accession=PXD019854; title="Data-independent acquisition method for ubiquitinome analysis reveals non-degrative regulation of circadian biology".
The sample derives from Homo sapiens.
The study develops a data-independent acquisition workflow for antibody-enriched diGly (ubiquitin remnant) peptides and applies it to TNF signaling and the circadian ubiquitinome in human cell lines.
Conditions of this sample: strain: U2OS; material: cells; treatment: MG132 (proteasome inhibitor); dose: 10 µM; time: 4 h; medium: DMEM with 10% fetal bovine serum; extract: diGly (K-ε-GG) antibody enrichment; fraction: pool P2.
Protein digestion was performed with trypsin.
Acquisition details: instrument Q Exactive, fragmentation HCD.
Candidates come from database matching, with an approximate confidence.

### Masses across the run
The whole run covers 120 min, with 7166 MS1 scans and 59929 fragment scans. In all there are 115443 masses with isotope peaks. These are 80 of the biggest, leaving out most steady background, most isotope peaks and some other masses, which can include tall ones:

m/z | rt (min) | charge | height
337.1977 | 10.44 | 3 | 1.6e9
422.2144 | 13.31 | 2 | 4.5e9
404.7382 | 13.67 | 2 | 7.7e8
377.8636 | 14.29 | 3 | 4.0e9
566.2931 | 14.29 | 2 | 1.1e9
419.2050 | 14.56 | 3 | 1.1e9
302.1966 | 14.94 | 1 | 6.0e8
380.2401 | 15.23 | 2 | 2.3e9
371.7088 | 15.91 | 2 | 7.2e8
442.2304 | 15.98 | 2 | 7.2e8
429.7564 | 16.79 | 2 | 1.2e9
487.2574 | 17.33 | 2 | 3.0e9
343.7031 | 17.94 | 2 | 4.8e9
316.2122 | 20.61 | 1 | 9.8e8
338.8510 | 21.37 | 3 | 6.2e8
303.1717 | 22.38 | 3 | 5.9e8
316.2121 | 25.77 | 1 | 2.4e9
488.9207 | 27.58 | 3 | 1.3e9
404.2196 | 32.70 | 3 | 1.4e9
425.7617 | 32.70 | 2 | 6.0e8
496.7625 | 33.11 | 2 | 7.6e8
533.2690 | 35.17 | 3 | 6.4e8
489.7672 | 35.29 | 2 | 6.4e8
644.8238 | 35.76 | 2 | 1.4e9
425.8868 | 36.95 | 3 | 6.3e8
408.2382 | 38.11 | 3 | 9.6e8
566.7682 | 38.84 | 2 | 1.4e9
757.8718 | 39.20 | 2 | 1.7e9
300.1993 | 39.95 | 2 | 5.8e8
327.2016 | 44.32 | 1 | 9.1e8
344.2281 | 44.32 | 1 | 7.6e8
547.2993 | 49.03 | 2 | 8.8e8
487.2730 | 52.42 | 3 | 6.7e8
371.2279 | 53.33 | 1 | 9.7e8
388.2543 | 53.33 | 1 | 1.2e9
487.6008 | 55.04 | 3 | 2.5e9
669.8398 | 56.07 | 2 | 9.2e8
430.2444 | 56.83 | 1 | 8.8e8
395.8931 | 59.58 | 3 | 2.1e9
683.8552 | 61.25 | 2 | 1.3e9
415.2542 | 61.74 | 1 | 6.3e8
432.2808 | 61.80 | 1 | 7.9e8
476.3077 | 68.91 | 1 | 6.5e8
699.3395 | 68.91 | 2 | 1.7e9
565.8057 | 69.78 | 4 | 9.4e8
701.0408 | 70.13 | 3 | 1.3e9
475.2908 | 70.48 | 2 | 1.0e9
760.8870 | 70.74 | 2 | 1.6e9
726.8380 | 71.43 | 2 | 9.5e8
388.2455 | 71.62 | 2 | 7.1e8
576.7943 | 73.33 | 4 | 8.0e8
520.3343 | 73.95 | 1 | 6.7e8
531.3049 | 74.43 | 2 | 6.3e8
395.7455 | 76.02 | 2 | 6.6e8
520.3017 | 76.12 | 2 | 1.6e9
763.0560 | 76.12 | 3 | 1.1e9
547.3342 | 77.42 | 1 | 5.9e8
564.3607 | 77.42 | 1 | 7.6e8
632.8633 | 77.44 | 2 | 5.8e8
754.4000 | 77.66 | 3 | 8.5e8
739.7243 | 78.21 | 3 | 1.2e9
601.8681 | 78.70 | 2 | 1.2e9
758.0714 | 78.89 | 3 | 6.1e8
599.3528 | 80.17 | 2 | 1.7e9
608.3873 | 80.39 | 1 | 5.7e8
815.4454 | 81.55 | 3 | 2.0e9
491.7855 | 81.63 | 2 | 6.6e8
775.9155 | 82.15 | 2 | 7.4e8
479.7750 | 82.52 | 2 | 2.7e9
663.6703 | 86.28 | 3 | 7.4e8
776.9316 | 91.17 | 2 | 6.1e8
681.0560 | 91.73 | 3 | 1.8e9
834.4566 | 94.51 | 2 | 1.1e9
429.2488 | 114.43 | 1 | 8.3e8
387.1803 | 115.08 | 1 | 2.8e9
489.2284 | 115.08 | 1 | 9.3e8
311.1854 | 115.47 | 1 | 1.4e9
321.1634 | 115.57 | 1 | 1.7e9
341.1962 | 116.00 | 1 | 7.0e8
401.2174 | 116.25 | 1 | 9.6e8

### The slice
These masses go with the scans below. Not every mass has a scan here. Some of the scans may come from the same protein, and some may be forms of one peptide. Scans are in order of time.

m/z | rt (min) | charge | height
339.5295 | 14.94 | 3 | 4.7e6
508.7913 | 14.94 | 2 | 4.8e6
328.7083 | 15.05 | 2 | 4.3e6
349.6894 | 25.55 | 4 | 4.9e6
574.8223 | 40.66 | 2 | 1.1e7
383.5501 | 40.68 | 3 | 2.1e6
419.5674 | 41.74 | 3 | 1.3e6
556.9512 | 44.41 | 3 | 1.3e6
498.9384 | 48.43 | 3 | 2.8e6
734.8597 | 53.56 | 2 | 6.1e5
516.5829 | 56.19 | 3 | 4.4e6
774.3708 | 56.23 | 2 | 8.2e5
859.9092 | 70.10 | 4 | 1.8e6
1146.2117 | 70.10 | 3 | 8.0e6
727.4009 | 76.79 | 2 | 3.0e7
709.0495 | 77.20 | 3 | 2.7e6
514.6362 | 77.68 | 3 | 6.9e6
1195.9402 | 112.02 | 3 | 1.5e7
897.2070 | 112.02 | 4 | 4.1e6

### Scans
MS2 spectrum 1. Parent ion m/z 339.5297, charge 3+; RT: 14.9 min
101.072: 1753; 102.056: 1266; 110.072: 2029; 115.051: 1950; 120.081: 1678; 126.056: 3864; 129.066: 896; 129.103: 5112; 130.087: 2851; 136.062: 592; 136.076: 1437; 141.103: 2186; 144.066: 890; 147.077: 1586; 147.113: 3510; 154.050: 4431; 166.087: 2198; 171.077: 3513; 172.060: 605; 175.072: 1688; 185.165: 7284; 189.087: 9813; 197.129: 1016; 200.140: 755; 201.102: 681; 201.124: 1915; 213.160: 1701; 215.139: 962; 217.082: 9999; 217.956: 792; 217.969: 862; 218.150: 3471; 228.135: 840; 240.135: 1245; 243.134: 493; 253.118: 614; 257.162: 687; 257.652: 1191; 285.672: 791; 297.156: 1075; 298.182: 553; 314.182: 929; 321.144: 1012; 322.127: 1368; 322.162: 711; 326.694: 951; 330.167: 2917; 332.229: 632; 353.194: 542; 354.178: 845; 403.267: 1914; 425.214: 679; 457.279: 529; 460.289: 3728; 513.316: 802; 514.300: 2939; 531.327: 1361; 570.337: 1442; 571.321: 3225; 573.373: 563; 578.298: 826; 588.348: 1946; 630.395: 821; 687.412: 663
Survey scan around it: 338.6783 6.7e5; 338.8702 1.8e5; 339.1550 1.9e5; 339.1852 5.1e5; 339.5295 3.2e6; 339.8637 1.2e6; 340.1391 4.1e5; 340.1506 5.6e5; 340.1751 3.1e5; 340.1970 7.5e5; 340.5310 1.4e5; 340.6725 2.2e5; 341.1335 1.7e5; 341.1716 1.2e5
Ion assignments:
101.072 → immonium Q
102.056 → immonium E
129.103 → y(1)-H2O
130.087 → y(1)-NH3
147.113 → y(1)
189.087 → a(2)
200.140 → y(2)-H2O
201.124 → y(2)-NH3
217.082 → b(2)
218.150 → y(2)
330.167 → b(3)
460.289 → y(3)
570.337 → y(4)-H2O
571.321 → y(4)-NH3
588.348 → y(4)
687.412 → y(5)
Sequence: SELVQK(+114.04)AK (confident)

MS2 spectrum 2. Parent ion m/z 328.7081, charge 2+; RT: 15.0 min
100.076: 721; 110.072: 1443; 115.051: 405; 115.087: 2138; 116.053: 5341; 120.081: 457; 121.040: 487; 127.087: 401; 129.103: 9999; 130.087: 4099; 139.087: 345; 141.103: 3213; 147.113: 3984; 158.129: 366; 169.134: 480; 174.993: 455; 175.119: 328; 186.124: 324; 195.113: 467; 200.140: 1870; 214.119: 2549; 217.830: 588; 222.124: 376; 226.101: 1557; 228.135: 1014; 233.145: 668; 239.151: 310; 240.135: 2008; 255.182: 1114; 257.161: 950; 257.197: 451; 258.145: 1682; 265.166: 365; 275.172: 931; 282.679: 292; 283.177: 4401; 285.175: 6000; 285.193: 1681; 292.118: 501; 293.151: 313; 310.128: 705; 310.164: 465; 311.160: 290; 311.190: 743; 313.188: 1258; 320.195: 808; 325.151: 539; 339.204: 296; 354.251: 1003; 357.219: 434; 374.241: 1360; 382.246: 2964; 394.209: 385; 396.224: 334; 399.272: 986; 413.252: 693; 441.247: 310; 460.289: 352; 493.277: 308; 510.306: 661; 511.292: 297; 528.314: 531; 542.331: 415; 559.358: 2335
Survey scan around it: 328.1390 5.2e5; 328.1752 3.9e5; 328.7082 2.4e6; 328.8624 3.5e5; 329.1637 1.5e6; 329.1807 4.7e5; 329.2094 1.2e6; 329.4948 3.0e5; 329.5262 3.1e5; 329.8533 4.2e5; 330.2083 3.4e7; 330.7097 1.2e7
Ion assignments: no ion series assigned
Sequence: unidentified

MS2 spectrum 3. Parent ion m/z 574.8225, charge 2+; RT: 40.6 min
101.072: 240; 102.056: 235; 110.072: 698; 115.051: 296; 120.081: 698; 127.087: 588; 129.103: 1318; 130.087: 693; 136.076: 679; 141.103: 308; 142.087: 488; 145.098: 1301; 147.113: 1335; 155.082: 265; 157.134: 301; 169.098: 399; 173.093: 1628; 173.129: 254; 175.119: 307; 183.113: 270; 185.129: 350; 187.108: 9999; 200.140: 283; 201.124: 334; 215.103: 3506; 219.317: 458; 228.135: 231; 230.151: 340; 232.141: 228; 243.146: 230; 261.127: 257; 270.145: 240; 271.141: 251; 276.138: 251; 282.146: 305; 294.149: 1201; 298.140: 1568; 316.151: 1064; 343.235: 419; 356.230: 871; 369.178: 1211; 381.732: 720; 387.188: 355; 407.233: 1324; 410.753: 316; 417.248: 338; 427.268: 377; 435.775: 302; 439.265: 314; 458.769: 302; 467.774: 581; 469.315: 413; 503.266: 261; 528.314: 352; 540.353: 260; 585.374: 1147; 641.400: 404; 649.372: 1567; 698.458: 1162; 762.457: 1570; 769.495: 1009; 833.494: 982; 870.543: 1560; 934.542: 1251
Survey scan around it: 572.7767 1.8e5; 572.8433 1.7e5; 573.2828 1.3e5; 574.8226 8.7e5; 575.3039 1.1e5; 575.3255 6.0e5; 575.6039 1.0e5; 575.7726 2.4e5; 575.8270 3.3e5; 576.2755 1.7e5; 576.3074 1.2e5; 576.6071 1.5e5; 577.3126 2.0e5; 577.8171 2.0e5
Ion assignments:
129.103 → y(1)-H2O
130.087 → y(1)-NH3
145.098 → internal TA-CO
147.113 → y(1)
155.082 → internal TA-H2O
157.134 → internal AL-CO
173.093 → internal TA
173.129 → internal VT-CO
183.113 → internal VT-H2O
185.129 → internal AL
187.108 → a(2)
201.124 → internal VT
215.103 → b(2)
230.151 → y(2)-CH4SO
261.127 → internal IM(+15.99)
276.138 → y(2)-H2O
294.149 → y(2)
298.140 → b(3)-H2O
316.151 → b(3)
343.235 → y(3)-CH4SO
356.230 → internal LK(+114.04)
369.178 → b(4)-H2O
381.732 → y(5)++
387.188 → b(4)
407.233 → y(3)
417.248 → y(6)++
427.268 → internal ALK(+114.04)
435.775 → y(7)-CH4SO++
458.769 → y(7)-H2O++
467.774 → y(7)++
469.315 → internal LK(+114.04)I
503.266 → internal K(+114.04)IM(+15.99)
528.314 → internal TALK(+114.04)
540.353 → internal ALK(+114.04)I
585.374 → y(4)-CH4SO
649.372 → y(4)
698.458 → y(5)-CH4SO
762.457 → y(5)
769.495 → y(6)-CH4SO
833.494 → y(6)
870.543 → y(7)-CH4SO
934.542 → y(7)
Sequence: DVTALK(+114.04)IM(+15.99)K (confident)

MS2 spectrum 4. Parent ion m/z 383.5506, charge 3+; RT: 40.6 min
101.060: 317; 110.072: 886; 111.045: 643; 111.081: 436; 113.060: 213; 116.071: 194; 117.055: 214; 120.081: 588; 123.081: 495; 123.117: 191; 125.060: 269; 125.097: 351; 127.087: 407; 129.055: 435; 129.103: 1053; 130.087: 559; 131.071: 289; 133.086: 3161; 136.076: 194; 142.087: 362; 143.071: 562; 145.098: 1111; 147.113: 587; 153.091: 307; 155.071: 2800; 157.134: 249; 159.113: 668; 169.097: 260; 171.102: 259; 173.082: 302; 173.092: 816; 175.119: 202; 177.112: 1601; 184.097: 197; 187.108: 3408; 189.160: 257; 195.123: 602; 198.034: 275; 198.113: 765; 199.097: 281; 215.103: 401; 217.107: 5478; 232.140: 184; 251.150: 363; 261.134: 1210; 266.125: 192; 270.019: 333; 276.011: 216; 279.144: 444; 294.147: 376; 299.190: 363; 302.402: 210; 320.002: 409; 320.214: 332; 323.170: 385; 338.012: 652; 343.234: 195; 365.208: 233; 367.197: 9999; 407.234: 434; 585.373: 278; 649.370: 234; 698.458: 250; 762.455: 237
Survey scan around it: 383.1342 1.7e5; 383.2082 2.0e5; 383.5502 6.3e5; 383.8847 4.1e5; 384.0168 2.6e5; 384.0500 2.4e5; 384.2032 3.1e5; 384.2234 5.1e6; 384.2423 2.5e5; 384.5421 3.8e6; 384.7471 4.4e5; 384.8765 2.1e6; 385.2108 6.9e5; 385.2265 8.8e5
The same neutral mass as scan 3, in a different charge state and at about the same time. The peaks in common include that scan's b(2), y(1), y(2), y(3), y(4) and y(5).
Ion assignments:
129.103 → y(1)-H2O
130.087 → y(1)-NH3
147.113 → y(1)
187.108 → a(2)
215.103 → b(2)
294.147 → y(2)
343.234 → y(3)-CH4SO
407.234 → y(3)
585.373 → y(4)-CH4SO
649.370 → y(4)
698.458 → y(5)-CH4SO
762.455 → y(5)
Sequence: DVTALK(+114.04)IM(+15.99)K (fairly confident)

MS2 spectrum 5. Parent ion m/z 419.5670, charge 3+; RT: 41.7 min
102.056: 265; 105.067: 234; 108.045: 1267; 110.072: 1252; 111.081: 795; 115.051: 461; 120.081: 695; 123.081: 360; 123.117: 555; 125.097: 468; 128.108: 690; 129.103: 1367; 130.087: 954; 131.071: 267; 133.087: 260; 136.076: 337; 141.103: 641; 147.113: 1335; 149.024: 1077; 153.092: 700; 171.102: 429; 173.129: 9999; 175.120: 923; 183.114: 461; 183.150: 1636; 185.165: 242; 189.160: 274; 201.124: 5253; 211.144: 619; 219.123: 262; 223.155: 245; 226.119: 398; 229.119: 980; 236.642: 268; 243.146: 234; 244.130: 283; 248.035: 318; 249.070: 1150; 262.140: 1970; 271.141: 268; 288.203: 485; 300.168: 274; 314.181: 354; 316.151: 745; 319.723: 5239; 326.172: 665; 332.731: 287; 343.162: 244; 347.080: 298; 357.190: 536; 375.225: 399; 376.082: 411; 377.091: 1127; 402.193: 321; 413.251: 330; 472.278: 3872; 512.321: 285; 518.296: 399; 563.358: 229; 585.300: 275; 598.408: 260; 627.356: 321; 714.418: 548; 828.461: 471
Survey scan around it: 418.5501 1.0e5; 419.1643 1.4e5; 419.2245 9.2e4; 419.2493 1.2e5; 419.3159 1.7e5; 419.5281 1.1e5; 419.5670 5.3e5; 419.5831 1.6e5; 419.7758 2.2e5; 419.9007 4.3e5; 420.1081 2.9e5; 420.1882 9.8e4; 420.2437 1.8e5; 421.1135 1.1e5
Ion assignments:
129.103 → y(1)-H2O
130.087 → y(1)-NH3
147.113 → y(1)
173.129 → a(2)
183.114 → b(2)-H2O
183.150 → internal PI-CO
201.124 → b(2)
211.144 → internal PI
229.119 → internal ID
236.642 → y(4)++
244.130 → y(2)-H2O
262.140 → y(2)
316.151 → b(3)
326.172 → internal PID
343.162 → internal DLN
357.190 → internal NK(+114.04)
375.225 → y(3)
472.278 → y(4)
585.300 → internal DLNK(+114.04)
714.418 → y(5)
828.461 → y(6)
Sequence: SIDLNK(+114.04)PIDK (confident)

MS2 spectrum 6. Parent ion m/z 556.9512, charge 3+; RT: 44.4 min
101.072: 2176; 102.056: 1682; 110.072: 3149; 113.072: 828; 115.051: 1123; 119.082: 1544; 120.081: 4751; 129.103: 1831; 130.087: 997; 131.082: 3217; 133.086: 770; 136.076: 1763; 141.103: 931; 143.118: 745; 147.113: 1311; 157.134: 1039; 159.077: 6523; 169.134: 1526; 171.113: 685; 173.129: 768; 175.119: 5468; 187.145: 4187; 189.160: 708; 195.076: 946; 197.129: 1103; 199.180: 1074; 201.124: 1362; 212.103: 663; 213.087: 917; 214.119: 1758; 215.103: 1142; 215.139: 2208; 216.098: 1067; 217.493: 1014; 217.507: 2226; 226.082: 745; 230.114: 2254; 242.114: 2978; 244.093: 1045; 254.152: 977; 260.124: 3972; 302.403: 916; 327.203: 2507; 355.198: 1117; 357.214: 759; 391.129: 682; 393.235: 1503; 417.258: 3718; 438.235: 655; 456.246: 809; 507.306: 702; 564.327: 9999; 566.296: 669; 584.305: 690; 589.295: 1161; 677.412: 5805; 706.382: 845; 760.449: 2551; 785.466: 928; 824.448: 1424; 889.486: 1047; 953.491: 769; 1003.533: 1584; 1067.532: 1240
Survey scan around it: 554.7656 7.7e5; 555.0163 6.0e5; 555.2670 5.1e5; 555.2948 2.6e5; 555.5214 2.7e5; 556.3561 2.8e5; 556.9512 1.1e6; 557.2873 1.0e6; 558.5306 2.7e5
Ion assignments:
101.072 → immonium Q
102.056 → immonium E
120.081 → immonium F
131.082 → a(2)
159.077 → b(2)
175.119 → y(1)
187.145 → internal TL-CO
197.129 → internal TL-H2O
212.103 → internal TQ-H2O
215.139 → internal TL
216.098 → internal NE-CO
226.082 → internal NE-H2O
230.114 → internal TQ
242.114 → b(3)-H2O
244.093 → internal NE
260.124 → b(3)
355.198 → b(4)-H2O
391.129 → internal NEM(+15.99)
417.258 → y(2)
456.246 → b(5)-H2O
564.327 → y(3)
584.305 → b(6)-H2O
589.295 → y(8)-H2O++
677.412 → y(4)
760.449 → y(5)-CH4SO
824.448 → y(5)
889.486 → y(6)-CH4SO
953.491 → y(6)
1003.533 → y(7)-CH4SO
1067.532 → y(7)
Sequence: TGTLTQNEM(+15.99)IFK(+114.04)R (confident)

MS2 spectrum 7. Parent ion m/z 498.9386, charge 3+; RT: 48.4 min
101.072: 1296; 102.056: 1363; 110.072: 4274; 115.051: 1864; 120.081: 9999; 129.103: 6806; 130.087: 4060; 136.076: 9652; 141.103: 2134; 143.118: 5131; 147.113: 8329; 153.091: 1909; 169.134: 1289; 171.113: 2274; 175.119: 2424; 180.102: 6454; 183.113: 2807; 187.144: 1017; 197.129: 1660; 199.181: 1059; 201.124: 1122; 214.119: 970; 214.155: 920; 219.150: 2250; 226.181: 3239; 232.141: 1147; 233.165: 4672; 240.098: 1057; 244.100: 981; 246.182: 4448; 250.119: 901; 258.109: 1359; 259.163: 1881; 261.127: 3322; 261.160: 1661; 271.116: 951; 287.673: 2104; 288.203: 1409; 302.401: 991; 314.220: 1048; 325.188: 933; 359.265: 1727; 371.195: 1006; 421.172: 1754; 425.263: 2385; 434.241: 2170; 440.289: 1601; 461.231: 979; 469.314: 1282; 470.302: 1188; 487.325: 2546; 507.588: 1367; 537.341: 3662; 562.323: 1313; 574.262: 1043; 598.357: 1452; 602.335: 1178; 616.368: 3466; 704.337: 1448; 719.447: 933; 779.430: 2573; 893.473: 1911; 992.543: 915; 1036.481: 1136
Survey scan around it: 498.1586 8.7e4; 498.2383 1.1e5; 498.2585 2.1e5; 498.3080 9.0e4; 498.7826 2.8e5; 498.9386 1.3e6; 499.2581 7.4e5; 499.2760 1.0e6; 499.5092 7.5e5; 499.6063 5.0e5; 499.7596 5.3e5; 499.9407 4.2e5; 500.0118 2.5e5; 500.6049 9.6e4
Ion assignments:
101.072 → immonium Q
102.056 → immonium E
129.103 → y(1)-H2O
130.087 → y(1)-NH3
136.076 → immonium Y
147.113 → y(1)
197.129 → b(2)-CH4SO
246.182 → y(2)
261.127 → b(2)
359.265 → y(3)
371.195 → internal EQI
421.172 → internal YEQ
469.314 → y(4)-H2O
470.302 → y(4)-NH3
487.325 → y(4)
598.357 → y(5)-H2O
602.335 → b(4)
616.368 → y(5)
779.430 → y(6)
893.473 → y(7)
992.543 → y(8)
Sequence: IM(+15.99)K(+114.04)VNYEQIVK (confident)

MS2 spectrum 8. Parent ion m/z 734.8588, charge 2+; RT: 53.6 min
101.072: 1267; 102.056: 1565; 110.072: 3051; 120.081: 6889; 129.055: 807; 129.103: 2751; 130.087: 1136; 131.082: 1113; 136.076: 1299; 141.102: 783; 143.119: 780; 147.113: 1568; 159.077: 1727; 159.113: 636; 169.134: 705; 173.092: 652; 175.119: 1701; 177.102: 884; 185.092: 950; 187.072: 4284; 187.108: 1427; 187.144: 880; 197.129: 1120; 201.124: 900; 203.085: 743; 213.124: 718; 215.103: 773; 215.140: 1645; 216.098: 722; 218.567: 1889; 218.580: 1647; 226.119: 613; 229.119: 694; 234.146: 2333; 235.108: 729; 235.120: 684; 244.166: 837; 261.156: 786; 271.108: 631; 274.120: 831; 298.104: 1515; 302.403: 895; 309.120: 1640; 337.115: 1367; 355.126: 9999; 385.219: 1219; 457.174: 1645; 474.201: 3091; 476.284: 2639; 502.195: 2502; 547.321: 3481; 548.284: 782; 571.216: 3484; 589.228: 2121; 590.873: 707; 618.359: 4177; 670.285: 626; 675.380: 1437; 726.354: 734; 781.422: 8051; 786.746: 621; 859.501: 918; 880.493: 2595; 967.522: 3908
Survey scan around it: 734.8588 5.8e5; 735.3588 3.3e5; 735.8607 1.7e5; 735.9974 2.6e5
Ion assignments:
101.072 → immonium Q
102.056 → immonium E
120.081 → immonium F
129.103 → y(1)-H2O
130.087 → y(1)-NH3
136.076 → immonium Y
147.113 → y(1)
159.077 → internal GE-CO
159.113 → internal SV-CO
187.072 → internal GE
187.108 → internal SV
234.146 → y(2)
235.108 → internal FS
298.104 → b(3)
337.115 → b(4)-H2O
355.126 → b(4)
385.219 → internal AAK(+114.04)
474.201 → a(5)
476.284 → y(3)
502.195 → b(5)
547.321 → y(4)
548.284 → internal YAAK(+114.04)
571.216 → b(6)-H2O
589.228 → b(6)
618.359 → y(5)
670.285 → b(7)-H2O
781.422 → y(6)
880.493 → y(7)
967.522 → y(8)
Sequence: (-17.03)-QGEGFSVYAAK(+114.04)SK (confident)

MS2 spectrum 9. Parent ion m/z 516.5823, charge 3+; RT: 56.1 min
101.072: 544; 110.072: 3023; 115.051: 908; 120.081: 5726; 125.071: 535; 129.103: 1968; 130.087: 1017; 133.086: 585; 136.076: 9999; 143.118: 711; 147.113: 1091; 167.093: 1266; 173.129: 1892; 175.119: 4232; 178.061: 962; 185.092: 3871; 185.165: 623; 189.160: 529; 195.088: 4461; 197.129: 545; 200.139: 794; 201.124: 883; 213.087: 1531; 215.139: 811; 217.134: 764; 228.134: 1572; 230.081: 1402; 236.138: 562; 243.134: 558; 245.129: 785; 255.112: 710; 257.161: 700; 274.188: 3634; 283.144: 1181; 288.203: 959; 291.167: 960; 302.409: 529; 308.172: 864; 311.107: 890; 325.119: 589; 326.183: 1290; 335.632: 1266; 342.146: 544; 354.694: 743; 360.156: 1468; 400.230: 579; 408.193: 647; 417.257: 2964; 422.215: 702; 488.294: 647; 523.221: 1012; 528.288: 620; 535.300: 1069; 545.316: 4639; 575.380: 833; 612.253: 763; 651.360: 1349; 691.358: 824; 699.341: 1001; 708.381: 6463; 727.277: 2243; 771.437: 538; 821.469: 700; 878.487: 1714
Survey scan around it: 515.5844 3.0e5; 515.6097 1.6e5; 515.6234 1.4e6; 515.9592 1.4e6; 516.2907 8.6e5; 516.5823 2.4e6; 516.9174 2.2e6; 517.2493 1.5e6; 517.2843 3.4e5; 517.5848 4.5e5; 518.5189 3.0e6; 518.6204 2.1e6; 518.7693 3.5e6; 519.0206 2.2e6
Ion assignments:
101.072 → immonium Q
120.081 → immonium F
136.076 → immonium Y
175.119 → y(1)
185.092 → a(2)
213.087 → b(2)
217.134 → internal PF-CO
245.129 → internal PF
311.107 → internal YM(+15.99)
342.146 → b(3)-H2O
354.694 → y(4)++
360.156 → b(3)
400.230 → y(2)-NH3
408.193 → internal PFY
417.257 → y(2)
523.221 → b(4)
528.288 → y(3)-NH3
545.316 → y(3)
612.253 → internal PFYM(+15.99)G
691.358 → y(4)-NH3
708.381 → y(4)
727.277 → b(6)
821.469 → y(5)
878.487 → y(6)
Sequence: DPFYM(+15.99)GLYQK(+114.04)R (confident)

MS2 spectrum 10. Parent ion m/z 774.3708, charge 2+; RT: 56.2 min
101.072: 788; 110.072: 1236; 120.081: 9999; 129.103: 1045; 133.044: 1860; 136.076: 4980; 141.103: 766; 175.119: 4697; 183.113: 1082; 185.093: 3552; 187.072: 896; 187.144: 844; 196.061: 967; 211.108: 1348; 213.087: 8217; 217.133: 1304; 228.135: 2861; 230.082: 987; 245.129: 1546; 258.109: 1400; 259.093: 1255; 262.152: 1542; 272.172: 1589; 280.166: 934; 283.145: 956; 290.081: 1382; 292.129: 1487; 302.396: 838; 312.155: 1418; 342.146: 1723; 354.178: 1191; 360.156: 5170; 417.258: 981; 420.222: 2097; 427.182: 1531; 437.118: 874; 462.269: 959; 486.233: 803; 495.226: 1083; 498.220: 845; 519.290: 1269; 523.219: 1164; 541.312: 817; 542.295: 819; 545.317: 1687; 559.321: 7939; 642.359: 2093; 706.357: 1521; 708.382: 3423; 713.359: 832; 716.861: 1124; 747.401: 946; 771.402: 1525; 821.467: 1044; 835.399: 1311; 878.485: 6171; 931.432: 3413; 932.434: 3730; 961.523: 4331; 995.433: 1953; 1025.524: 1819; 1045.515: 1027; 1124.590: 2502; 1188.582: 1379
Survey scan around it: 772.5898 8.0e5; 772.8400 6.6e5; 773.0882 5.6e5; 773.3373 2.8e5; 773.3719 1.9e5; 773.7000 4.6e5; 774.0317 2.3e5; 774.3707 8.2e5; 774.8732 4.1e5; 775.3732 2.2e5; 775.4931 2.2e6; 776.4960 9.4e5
The same neutral mass as scan 9, in a different charge state and at about the same time. Shared peaks include scan 9's b(3), b(4), y(1), y(2), y(3), y(4), y(5) and y(6).
Ion assignments:
101.072 → immonium Q
120.081 → immonium F
136.076 → immonium Y
175.119 → y(1)
185.093 → a(2)
213.087 → b(2)
217.133 → internal PF-CO
245.129 → internal PF
292.129 → internal YQ
342.146 → b(3)-H2O
360.156 → b(3)
417.258 → y(2)
495.226 → a(4)
523.219 → b(4)
545.317 → y(3)
708.382 → y(4)
716.861 → y(10)++
821.467 → y(5)
878.485 → y(6)
961.523 → y(7)-CH4SO
1025.524 → y(7)
1124.590 → y(8)-CH4SO
1188.582 → y(8)
Sequence: DPFYM(+15.99)GLYQK(+114.04)R (confident)

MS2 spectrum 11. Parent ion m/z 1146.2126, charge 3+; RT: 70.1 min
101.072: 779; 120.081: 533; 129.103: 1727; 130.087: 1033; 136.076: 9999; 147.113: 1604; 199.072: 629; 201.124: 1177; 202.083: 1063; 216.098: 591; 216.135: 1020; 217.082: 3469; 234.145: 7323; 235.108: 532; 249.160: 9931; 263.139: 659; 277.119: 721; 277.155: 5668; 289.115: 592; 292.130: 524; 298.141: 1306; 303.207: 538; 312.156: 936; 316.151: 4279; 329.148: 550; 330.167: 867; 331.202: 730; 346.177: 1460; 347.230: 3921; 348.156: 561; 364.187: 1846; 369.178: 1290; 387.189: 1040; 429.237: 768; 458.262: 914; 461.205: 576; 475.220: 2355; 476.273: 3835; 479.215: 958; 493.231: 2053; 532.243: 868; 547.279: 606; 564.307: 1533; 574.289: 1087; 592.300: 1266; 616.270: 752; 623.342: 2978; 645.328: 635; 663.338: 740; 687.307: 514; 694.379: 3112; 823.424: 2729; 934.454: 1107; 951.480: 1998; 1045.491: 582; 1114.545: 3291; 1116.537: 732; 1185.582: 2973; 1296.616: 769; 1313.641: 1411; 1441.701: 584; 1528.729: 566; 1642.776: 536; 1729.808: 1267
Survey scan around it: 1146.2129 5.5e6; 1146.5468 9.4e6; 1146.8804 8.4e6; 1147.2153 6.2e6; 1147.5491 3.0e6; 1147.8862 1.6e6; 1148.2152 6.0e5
Ion assignments:
101.072 → immonium Q
120.081 → immonium F
129.103 → y(1)-H2O
130.087 → y(1)-NH3
136.076 → immonium Y
147.113 → y(1)
199.072 → internal SE-H2O
201.124 → internal LS
202.083 → internal SN
216.098 → internal SQ
216.135 → y(2)-H2O
217.082 → internal SE
234.145 → y(2)
235.108 → internal AY
249.160 → a(2)
277.119 → internal FE
277.155 → b(2)
289.115 → internal SNS
292.130 → internal YQ
298.141 → internal SEV-H2O
312.156 → internal LSE-H2O
316.151 → internal SEV
329.148 → internal QEA
330.167 → internal LSE
346.177 → b(3)-H2O
347.230 → y(3)
348.156 → internal EAF
364.187 → b(3)
387.189 → internal SEVA
429.237 → internal LSEV
458.262 → y(4)-H2O
475.220 → b(4)-H2O
476.273 → y(4)
493.231 → b(4)
564.307 → a(5)
574.289 → b(5)-H2O
592.300 → b(5)
623.342 → y(5)
645.328 → b(6)-H2O
663.338 → b(6)
694.379 → y(6)
823.424 → y(7)
934.454 → y(8)-NH3
951.480 → y(8)
1114.545 → y(9)
1185.582 → y(10)
1296.616 → y(11)-NH3
1313.641 → y(11)
1441.701 → y(12)
1528.729 → y(13)
1642.776 → y(14)
1729.808 → y(15)
Sequence: YLSEVASGDNK(+114.04)QTTVSNSQQAYQEAFEISK (confident)

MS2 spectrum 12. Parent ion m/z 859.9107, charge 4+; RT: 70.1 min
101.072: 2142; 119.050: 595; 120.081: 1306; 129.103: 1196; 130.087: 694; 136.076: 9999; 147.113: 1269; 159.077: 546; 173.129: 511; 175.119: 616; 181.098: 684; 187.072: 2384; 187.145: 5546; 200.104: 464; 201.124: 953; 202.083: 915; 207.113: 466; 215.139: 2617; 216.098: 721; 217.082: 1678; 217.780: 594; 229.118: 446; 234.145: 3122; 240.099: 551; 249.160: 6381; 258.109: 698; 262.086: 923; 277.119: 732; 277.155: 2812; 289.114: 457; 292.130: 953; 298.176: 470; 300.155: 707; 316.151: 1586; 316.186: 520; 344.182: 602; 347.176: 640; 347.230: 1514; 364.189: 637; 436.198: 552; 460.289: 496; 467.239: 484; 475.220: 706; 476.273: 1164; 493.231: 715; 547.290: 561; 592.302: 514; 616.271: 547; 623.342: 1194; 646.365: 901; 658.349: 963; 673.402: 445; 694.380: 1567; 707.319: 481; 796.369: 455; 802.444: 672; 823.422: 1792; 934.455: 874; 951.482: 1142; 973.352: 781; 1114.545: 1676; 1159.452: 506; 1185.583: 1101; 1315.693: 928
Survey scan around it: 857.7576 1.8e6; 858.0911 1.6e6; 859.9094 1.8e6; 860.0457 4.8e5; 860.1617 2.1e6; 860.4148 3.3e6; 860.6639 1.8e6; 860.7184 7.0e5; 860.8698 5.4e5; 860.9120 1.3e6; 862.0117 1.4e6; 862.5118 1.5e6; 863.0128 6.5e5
Same neutral mass as scan 11, in a different charge state and at about the same time. Shared peaks include scan 11's y(3), y(4), y(5), y(6), y(7), y(8), y(9) and y(10).
Ion assignments:
101.072 → immonium Q
120.081 → immonium F
129.103 → y(1)-H2O
130.087 → y(1)-NH3
136.076 → immonium Y
147.113 → y(1)
159.077 → internal AS
173.129 → internal LS-CO
200.104 → internal QA
201.124 → internal LS
202.083 → internal SN
216.098 → internal SQ
217.082 → internal SE
229.118 → internal EV
234.145 → y(2)
240.099 → internal QE-H2O
249.160 → a(2)
258.109 → internal QE
277.119 → internal FE
277.155 → b(2)
289.114 → internal SNS
292.130 → internal YQ
300.155 → internal EVA
316.151 → internal SEV
347.230 → y(3)
364.189 → b(3)
467.239 → y(8)-H2O++
475.220 → b(4)-H2O
476.273 → y(4)
493.231 → b(4)
592.302 → b(5)
623.342 → y(5)
694.380 → y(6)
796.369 → b(14)-NH3++
823.422 → y(7)
934.455 → y(8)-NH3
951.482 → y(8)
1114.545 → y(9)
1185.583 → y(10)
Sequence: YLSEVASGDNK(+114.04)QTTVSNSQQAYQEAFEISK (fairly confident)

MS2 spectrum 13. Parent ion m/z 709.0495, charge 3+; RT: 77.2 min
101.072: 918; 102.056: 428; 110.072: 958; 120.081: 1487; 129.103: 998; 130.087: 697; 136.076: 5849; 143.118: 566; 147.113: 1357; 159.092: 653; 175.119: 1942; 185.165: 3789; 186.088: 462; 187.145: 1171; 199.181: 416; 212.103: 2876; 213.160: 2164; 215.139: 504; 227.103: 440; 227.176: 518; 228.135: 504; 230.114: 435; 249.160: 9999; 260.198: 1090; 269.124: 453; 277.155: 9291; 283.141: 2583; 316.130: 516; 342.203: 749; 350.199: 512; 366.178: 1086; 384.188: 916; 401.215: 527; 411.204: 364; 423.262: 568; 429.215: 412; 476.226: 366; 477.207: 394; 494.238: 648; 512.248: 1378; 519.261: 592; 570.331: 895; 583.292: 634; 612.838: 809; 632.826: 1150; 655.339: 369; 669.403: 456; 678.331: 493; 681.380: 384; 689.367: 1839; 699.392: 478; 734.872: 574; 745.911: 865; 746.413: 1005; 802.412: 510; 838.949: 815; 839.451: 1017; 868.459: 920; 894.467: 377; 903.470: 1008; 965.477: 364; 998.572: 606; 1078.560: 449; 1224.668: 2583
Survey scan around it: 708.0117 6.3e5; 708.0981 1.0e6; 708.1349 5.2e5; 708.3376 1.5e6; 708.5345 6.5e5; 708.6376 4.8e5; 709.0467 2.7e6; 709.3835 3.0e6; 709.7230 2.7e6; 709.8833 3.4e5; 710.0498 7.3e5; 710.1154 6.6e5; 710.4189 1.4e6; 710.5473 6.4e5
Ion assignments:
101.072 → immonium Q
102.056 → immonium E
120.081 → immonium F
129.103 → y(1)-H2O
130.087 → y(1)-NH3
136.076 → immonium Y
147.113 → y(1)
186.088 → internal NA
199.181 → internal LI-CO
212.103 → internal PN
227.103 → internal PE
227.176 → internal LI
230.114 → internal TQ
249.160 → a(2)
260.198 → y(2)
277.155 → b(2)
283.141 → internal PNA
384.188 → internal PNAT
423.262 → y(3)
512.248 → internal PNATQ
570.331 → y(4)
612.838 → y(9)++
655.339 → internal PESK(+114.04)V
669.403 → y(5)
802.412 → internal PESK(+114.04)VF
868.459 → y(14)++
998.572 → y(7)
1224.668 → y(9)
Sequence: YLIPNATQPESK(+114.04)VFYLK (confident)

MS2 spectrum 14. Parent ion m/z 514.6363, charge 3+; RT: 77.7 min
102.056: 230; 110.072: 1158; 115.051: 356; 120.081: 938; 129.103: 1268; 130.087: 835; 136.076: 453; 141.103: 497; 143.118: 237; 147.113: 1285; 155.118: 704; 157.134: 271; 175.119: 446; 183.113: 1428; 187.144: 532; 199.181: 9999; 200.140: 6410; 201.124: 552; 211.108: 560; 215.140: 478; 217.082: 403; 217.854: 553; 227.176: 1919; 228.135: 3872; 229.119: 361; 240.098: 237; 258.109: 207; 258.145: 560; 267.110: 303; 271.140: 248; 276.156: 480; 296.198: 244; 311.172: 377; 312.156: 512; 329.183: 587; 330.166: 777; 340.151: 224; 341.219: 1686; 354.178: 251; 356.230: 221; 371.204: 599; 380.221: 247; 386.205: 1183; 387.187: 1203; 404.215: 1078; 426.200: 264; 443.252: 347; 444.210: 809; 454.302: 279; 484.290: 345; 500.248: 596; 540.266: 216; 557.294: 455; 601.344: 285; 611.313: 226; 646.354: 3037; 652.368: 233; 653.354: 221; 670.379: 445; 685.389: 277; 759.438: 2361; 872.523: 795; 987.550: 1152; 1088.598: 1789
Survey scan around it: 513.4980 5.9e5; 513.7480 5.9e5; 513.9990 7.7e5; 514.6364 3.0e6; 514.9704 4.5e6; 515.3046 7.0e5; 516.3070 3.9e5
Ion assignments:
102.056 → immonium E
129.103 → y(1)-H2O
130.087 → y(1)-NH3
147.113 → y(1)
187.144 → internal LT-CO
199.181 → a(2)
200.140 → internal IN-CO
201.124 → internal DI-CO
215.140 → internal LT
217.082 → internal TD
227.176 → b(2)
228.135 → internal IN
229.119 → internal DI
240.098 → internal QE-H2O
258.109 → internal QE
258.145 → y(2)-H2O
276.156 → y(2)
311.172 → internal NLT-H2O
312.156 → internal LTD-H2O
329.183 → internal NLT
330.166 → internal LTD
341.219 → b(3)
356.230 → internal LK(+114.04)
371.204 → internal K(+114.04)Q
380.221 → y(5)++
386.205 → y(3)-H2O
387.187 → y(3)-NH3
404.215 → y(3)
443.252 → internal LTDI
444.210 → internal NLTD
454.302 → b(4)
484.290 → internal LK(+114.04)Q
500.248 → internal K(+114.04)QE
601.344 → y(9)++
646.354 → y(4)
652.368 → b(6)-H2O
653.354 → b(6)-NH3
670.379 → b(6)
759.438 → y(5)
872.523 → y(6)
987.550 → y(7)
1088.598 → y(8)
Sequence: LINLTDILK(+114.04)QEK (confident)

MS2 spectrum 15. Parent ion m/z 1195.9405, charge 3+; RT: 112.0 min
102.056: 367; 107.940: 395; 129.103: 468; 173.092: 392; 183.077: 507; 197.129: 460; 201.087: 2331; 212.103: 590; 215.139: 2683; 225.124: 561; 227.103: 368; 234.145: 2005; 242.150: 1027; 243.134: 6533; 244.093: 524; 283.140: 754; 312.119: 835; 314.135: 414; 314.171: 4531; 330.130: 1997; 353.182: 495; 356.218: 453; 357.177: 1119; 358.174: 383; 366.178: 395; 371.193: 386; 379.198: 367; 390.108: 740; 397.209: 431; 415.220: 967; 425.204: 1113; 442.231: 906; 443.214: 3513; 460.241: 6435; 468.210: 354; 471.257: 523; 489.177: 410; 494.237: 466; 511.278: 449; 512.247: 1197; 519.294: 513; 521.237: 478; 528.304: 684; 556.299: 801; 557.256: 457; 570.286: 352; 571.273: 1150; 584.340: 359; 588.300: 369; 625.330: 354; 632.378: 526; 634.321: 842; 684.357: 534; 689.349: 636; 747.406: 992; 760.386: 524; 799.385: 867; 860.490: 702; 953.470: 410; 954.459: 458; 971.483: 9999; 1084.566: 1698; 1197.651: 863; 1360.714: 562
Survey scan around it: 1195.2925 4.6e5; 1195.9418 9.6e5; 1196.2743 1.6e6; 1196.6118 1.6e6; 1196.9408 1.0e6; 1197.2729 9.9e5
Ion assignments:
102.056 → immonium E
129.103 → y(1)-H2O
173.092 → y(3)-H2O++
183.077 → internal EA-H2O
201.087 → internal EA
212.103 → internal PN
215.139 → a(2)
225.124 → b(2)-H2O
227.103 → internal PE
234.145 → y(2)
242.150 → internal LQ
243.134 → b(2)
244.093 → internal QD
283.140 → internal PNA
312.119 → internal EAE-H2O
314.135 → internal PES
314.171 → b(3)
330.130 → internal EAE
353.182 → internal ELQ-H2O
356.218 → internal LEL
357.177 → internal LQD
358.174 → internal DK(+114.04)
371.193 → internal ELQ
390.108 → internal C(+57.02)ND
415.220 → a(4)
425.204 → b(4)-H2O
442.231 → y(4)-H2O
443.214 → b(4)
460.241 → y(4)
471.257 → internal LDK(+114.04)
489.177 → internal C(+57.02)NDV
512.247 → internal PNATQ
519.294 → internal K(+114.04)YL
521.237 → internal DK(+114.04)Y
528.304 → a(5)
556.299 → b(5)
570.286 → y(5)-H2O
571.273 → y(5)-NH3
584.340 → internal LLDK(+114.04)
588.300 → y(5)
632.378 → internal K(+114.04)YLI
634.321 → internal LDK(+114.04)Y
684.357 → b(6)
689.349 → y(6)
760.386 → y(7)
799.385 → b(7)
953.470 → y(9)-H2O
954.459 → y(9)-NH3
971.483 → y(9)
1084.566 → y(10)
1197.651 → y(11)
1360.714 → y(12)
Sequence: IEAELQDIC(+57.02)NDVLELLDK(+114.04)YLIPNATQPESK (confident)

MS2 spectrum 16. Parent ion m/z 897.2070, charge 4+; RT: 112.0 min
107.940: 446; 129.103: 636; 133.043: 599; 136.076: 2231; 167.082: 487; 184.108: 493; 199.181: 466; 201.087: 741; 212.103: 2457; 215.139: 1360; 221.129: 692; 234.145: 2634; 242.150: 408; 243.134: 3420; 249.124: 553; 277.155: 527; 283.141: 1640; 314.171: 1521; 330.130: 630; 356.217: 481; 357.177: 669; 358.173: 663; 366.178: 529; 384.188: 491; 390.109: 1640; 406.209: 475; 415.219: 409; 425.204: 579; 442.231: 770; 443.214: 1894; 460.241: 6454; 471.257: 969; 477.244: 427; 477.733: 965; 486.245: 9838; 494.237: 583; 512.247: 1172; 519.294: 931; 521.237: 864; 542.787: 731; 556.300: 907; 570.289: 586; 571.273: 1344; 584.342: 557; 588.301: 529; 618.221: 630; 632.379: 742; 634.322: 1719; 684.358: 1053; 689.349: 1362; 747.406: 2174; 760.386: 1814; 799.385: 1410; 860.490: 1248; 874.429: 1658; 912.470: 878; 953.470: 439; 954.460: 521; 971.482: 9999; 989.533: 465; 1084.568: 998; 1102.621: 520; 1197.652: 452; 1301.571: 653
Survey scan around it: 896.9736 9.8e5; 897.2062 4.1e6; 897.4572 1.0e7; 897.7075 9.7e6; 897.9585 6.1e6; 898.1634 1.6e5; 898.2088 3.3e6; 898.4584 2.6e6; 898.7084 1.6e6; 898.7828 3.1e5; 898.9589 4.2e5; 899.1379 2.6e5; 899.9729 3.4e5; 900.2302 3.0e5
The same neutral mass as scan 15, in a different charge state and at about the same time. Recurring here: scan 15's y(2), y(4), y(5), y(6), y(7), y(9), y(10) and y(11).
Ion assignments:
129.103 → y(1)-H2O
133.043 → immonium C(cam)
136.076 → immonium Y
184.108 → internal PN-CO
201.087 → internal EA
212.103 → internal PN
215.139 → a(2)
234.145 → y(2)
242.150 → internal LQ
243.134 → b(2)
277.155 → internal YL
283.141 → internal PNA
314.171 → b(3)
330.130 → internal EAE
356.217 → internal LEL
357.177 → internal LQD
358.173 → internal DK(+114.04)
384.188 → internal PNAT
390.109 → internal C(+57.02)ND
406.209 → internal K(+114.04)Y
415.219 → a(4)
425.204 → b(4)-H2O
442.231 → y(4)-H2O
443.214 → b(4)
460.241 → y(4)
471.257 → internal LDK(+114.04)
477.244 → y(9)-H2O++
477.733 → y(9)-NH3++
486.245 → y(9)++
512.247 → internal PNATQ
519.294 → internal K(+114.04)YL
521.237 → internal DK(+114.04)Y
542.787 → y(10)++
556.300 → b(5)
570.289 → y(5)-H2O
571.273 → y(5)-NH3
584.342 → internal LLDK(+114.04)
588.301 → y(5)
632.379 → internal K(+114.04)YLI
634.322 → internal LDK(+114.04)Y
684.358 → b(6)
689.349 → y(6)
760.386 → y(7)
799.385 → b(7)
874.429 → y(8)
912.470 → b(8)
953.470 → y(9)-H2O
954.460 → y(9)-NH3
971.482 → y(9)
1084.568 → y(10)
1197.652 → y(11)
1301.571 → b(11)
Sequence: IEAELQDIC(+57.02)NDVLELLDK(+114.04)YLIPNATQPESK (confident)

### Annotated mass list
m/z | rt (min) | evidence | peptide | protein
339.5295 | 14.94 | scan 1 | SELVQK(+114.04)AK | YWHAB
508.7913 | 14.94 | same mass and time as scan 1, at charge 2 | SELVQK(+114.04)AK | YWHAB
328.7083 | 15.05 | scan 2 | not assigned | -
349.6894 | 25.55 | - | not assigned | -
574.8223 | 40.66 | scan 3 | DVTALK(+114.04)IM(+15.99)K | MLX
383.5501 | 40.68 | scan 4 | DVTALK(+114.04)IM(+15.99)K | MLX
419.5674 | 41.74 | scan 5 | SIDLNK(+114.04)PIDK | DMWD
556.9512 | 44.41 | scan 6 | TGTLTQNEM(+15.99)IFK(+114.04)R | ATP9A (or a close relative)
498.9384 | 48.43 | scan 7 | IM(+15.99)K(+114.04)VNYEQIVK | MLX
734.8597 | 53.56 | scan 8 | (-17.03)-QGEGFSVYAAK(+114.04)SK | DMWD
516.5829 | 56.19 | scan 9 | DPFYM(+15.99)GLYQK(+114.04)R | ME2
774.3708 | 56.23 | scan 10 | DPFYM(+15.99)GLYQK(+114.04)R | ME2
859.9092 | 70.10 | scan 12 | YLSEVASGDNK(+114.04)QTTVSNSQQAYQEAFEISK | YWHAB
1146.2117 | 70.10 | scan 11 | YLSEVASGDNK(+114.04)QTTVSNSQQAYQEAFEISK | YWHAB
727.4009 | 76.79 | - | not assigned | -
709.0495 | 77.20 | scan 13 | YLIPNATQPESK(+114.04)VFYLK | YWHAB
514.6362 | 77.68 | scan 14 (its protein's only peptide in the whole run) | LINLTDILK(+114.04)QEK | PIK3CA (rests on one peptide)
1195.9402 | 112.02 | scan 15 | IEAELQDIC(+57.02)NDVLELLDK(+114.04)YLIPNATQPESK | YWHAB
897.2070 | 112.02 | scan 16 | IEAELQDIC(+57.02)NDVLELLDK(+114.04)YLIPNATQPESK | YWHAB

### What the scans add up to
- Scans 1, 11, 12, 13, 15 and 16: 4 peptides of 14-3-3 protein beta/alpha (YWHAB, P31946). These scans cover residues 6-13, 88-122 and 130-159 of its 246 residues.
- Scans 3, 4 and 7: 2 peptides of Max-like protein X (MLX, Q9UH92). These scans cover residues 204-220 of its 298 residues.
- Scans 5 and 8: 2 peptides of Dystrophia myotonica WD repeat-containing protein (DMWD, Q09019). These scans cover residues 148-157 and 259-271 of its 674 residues.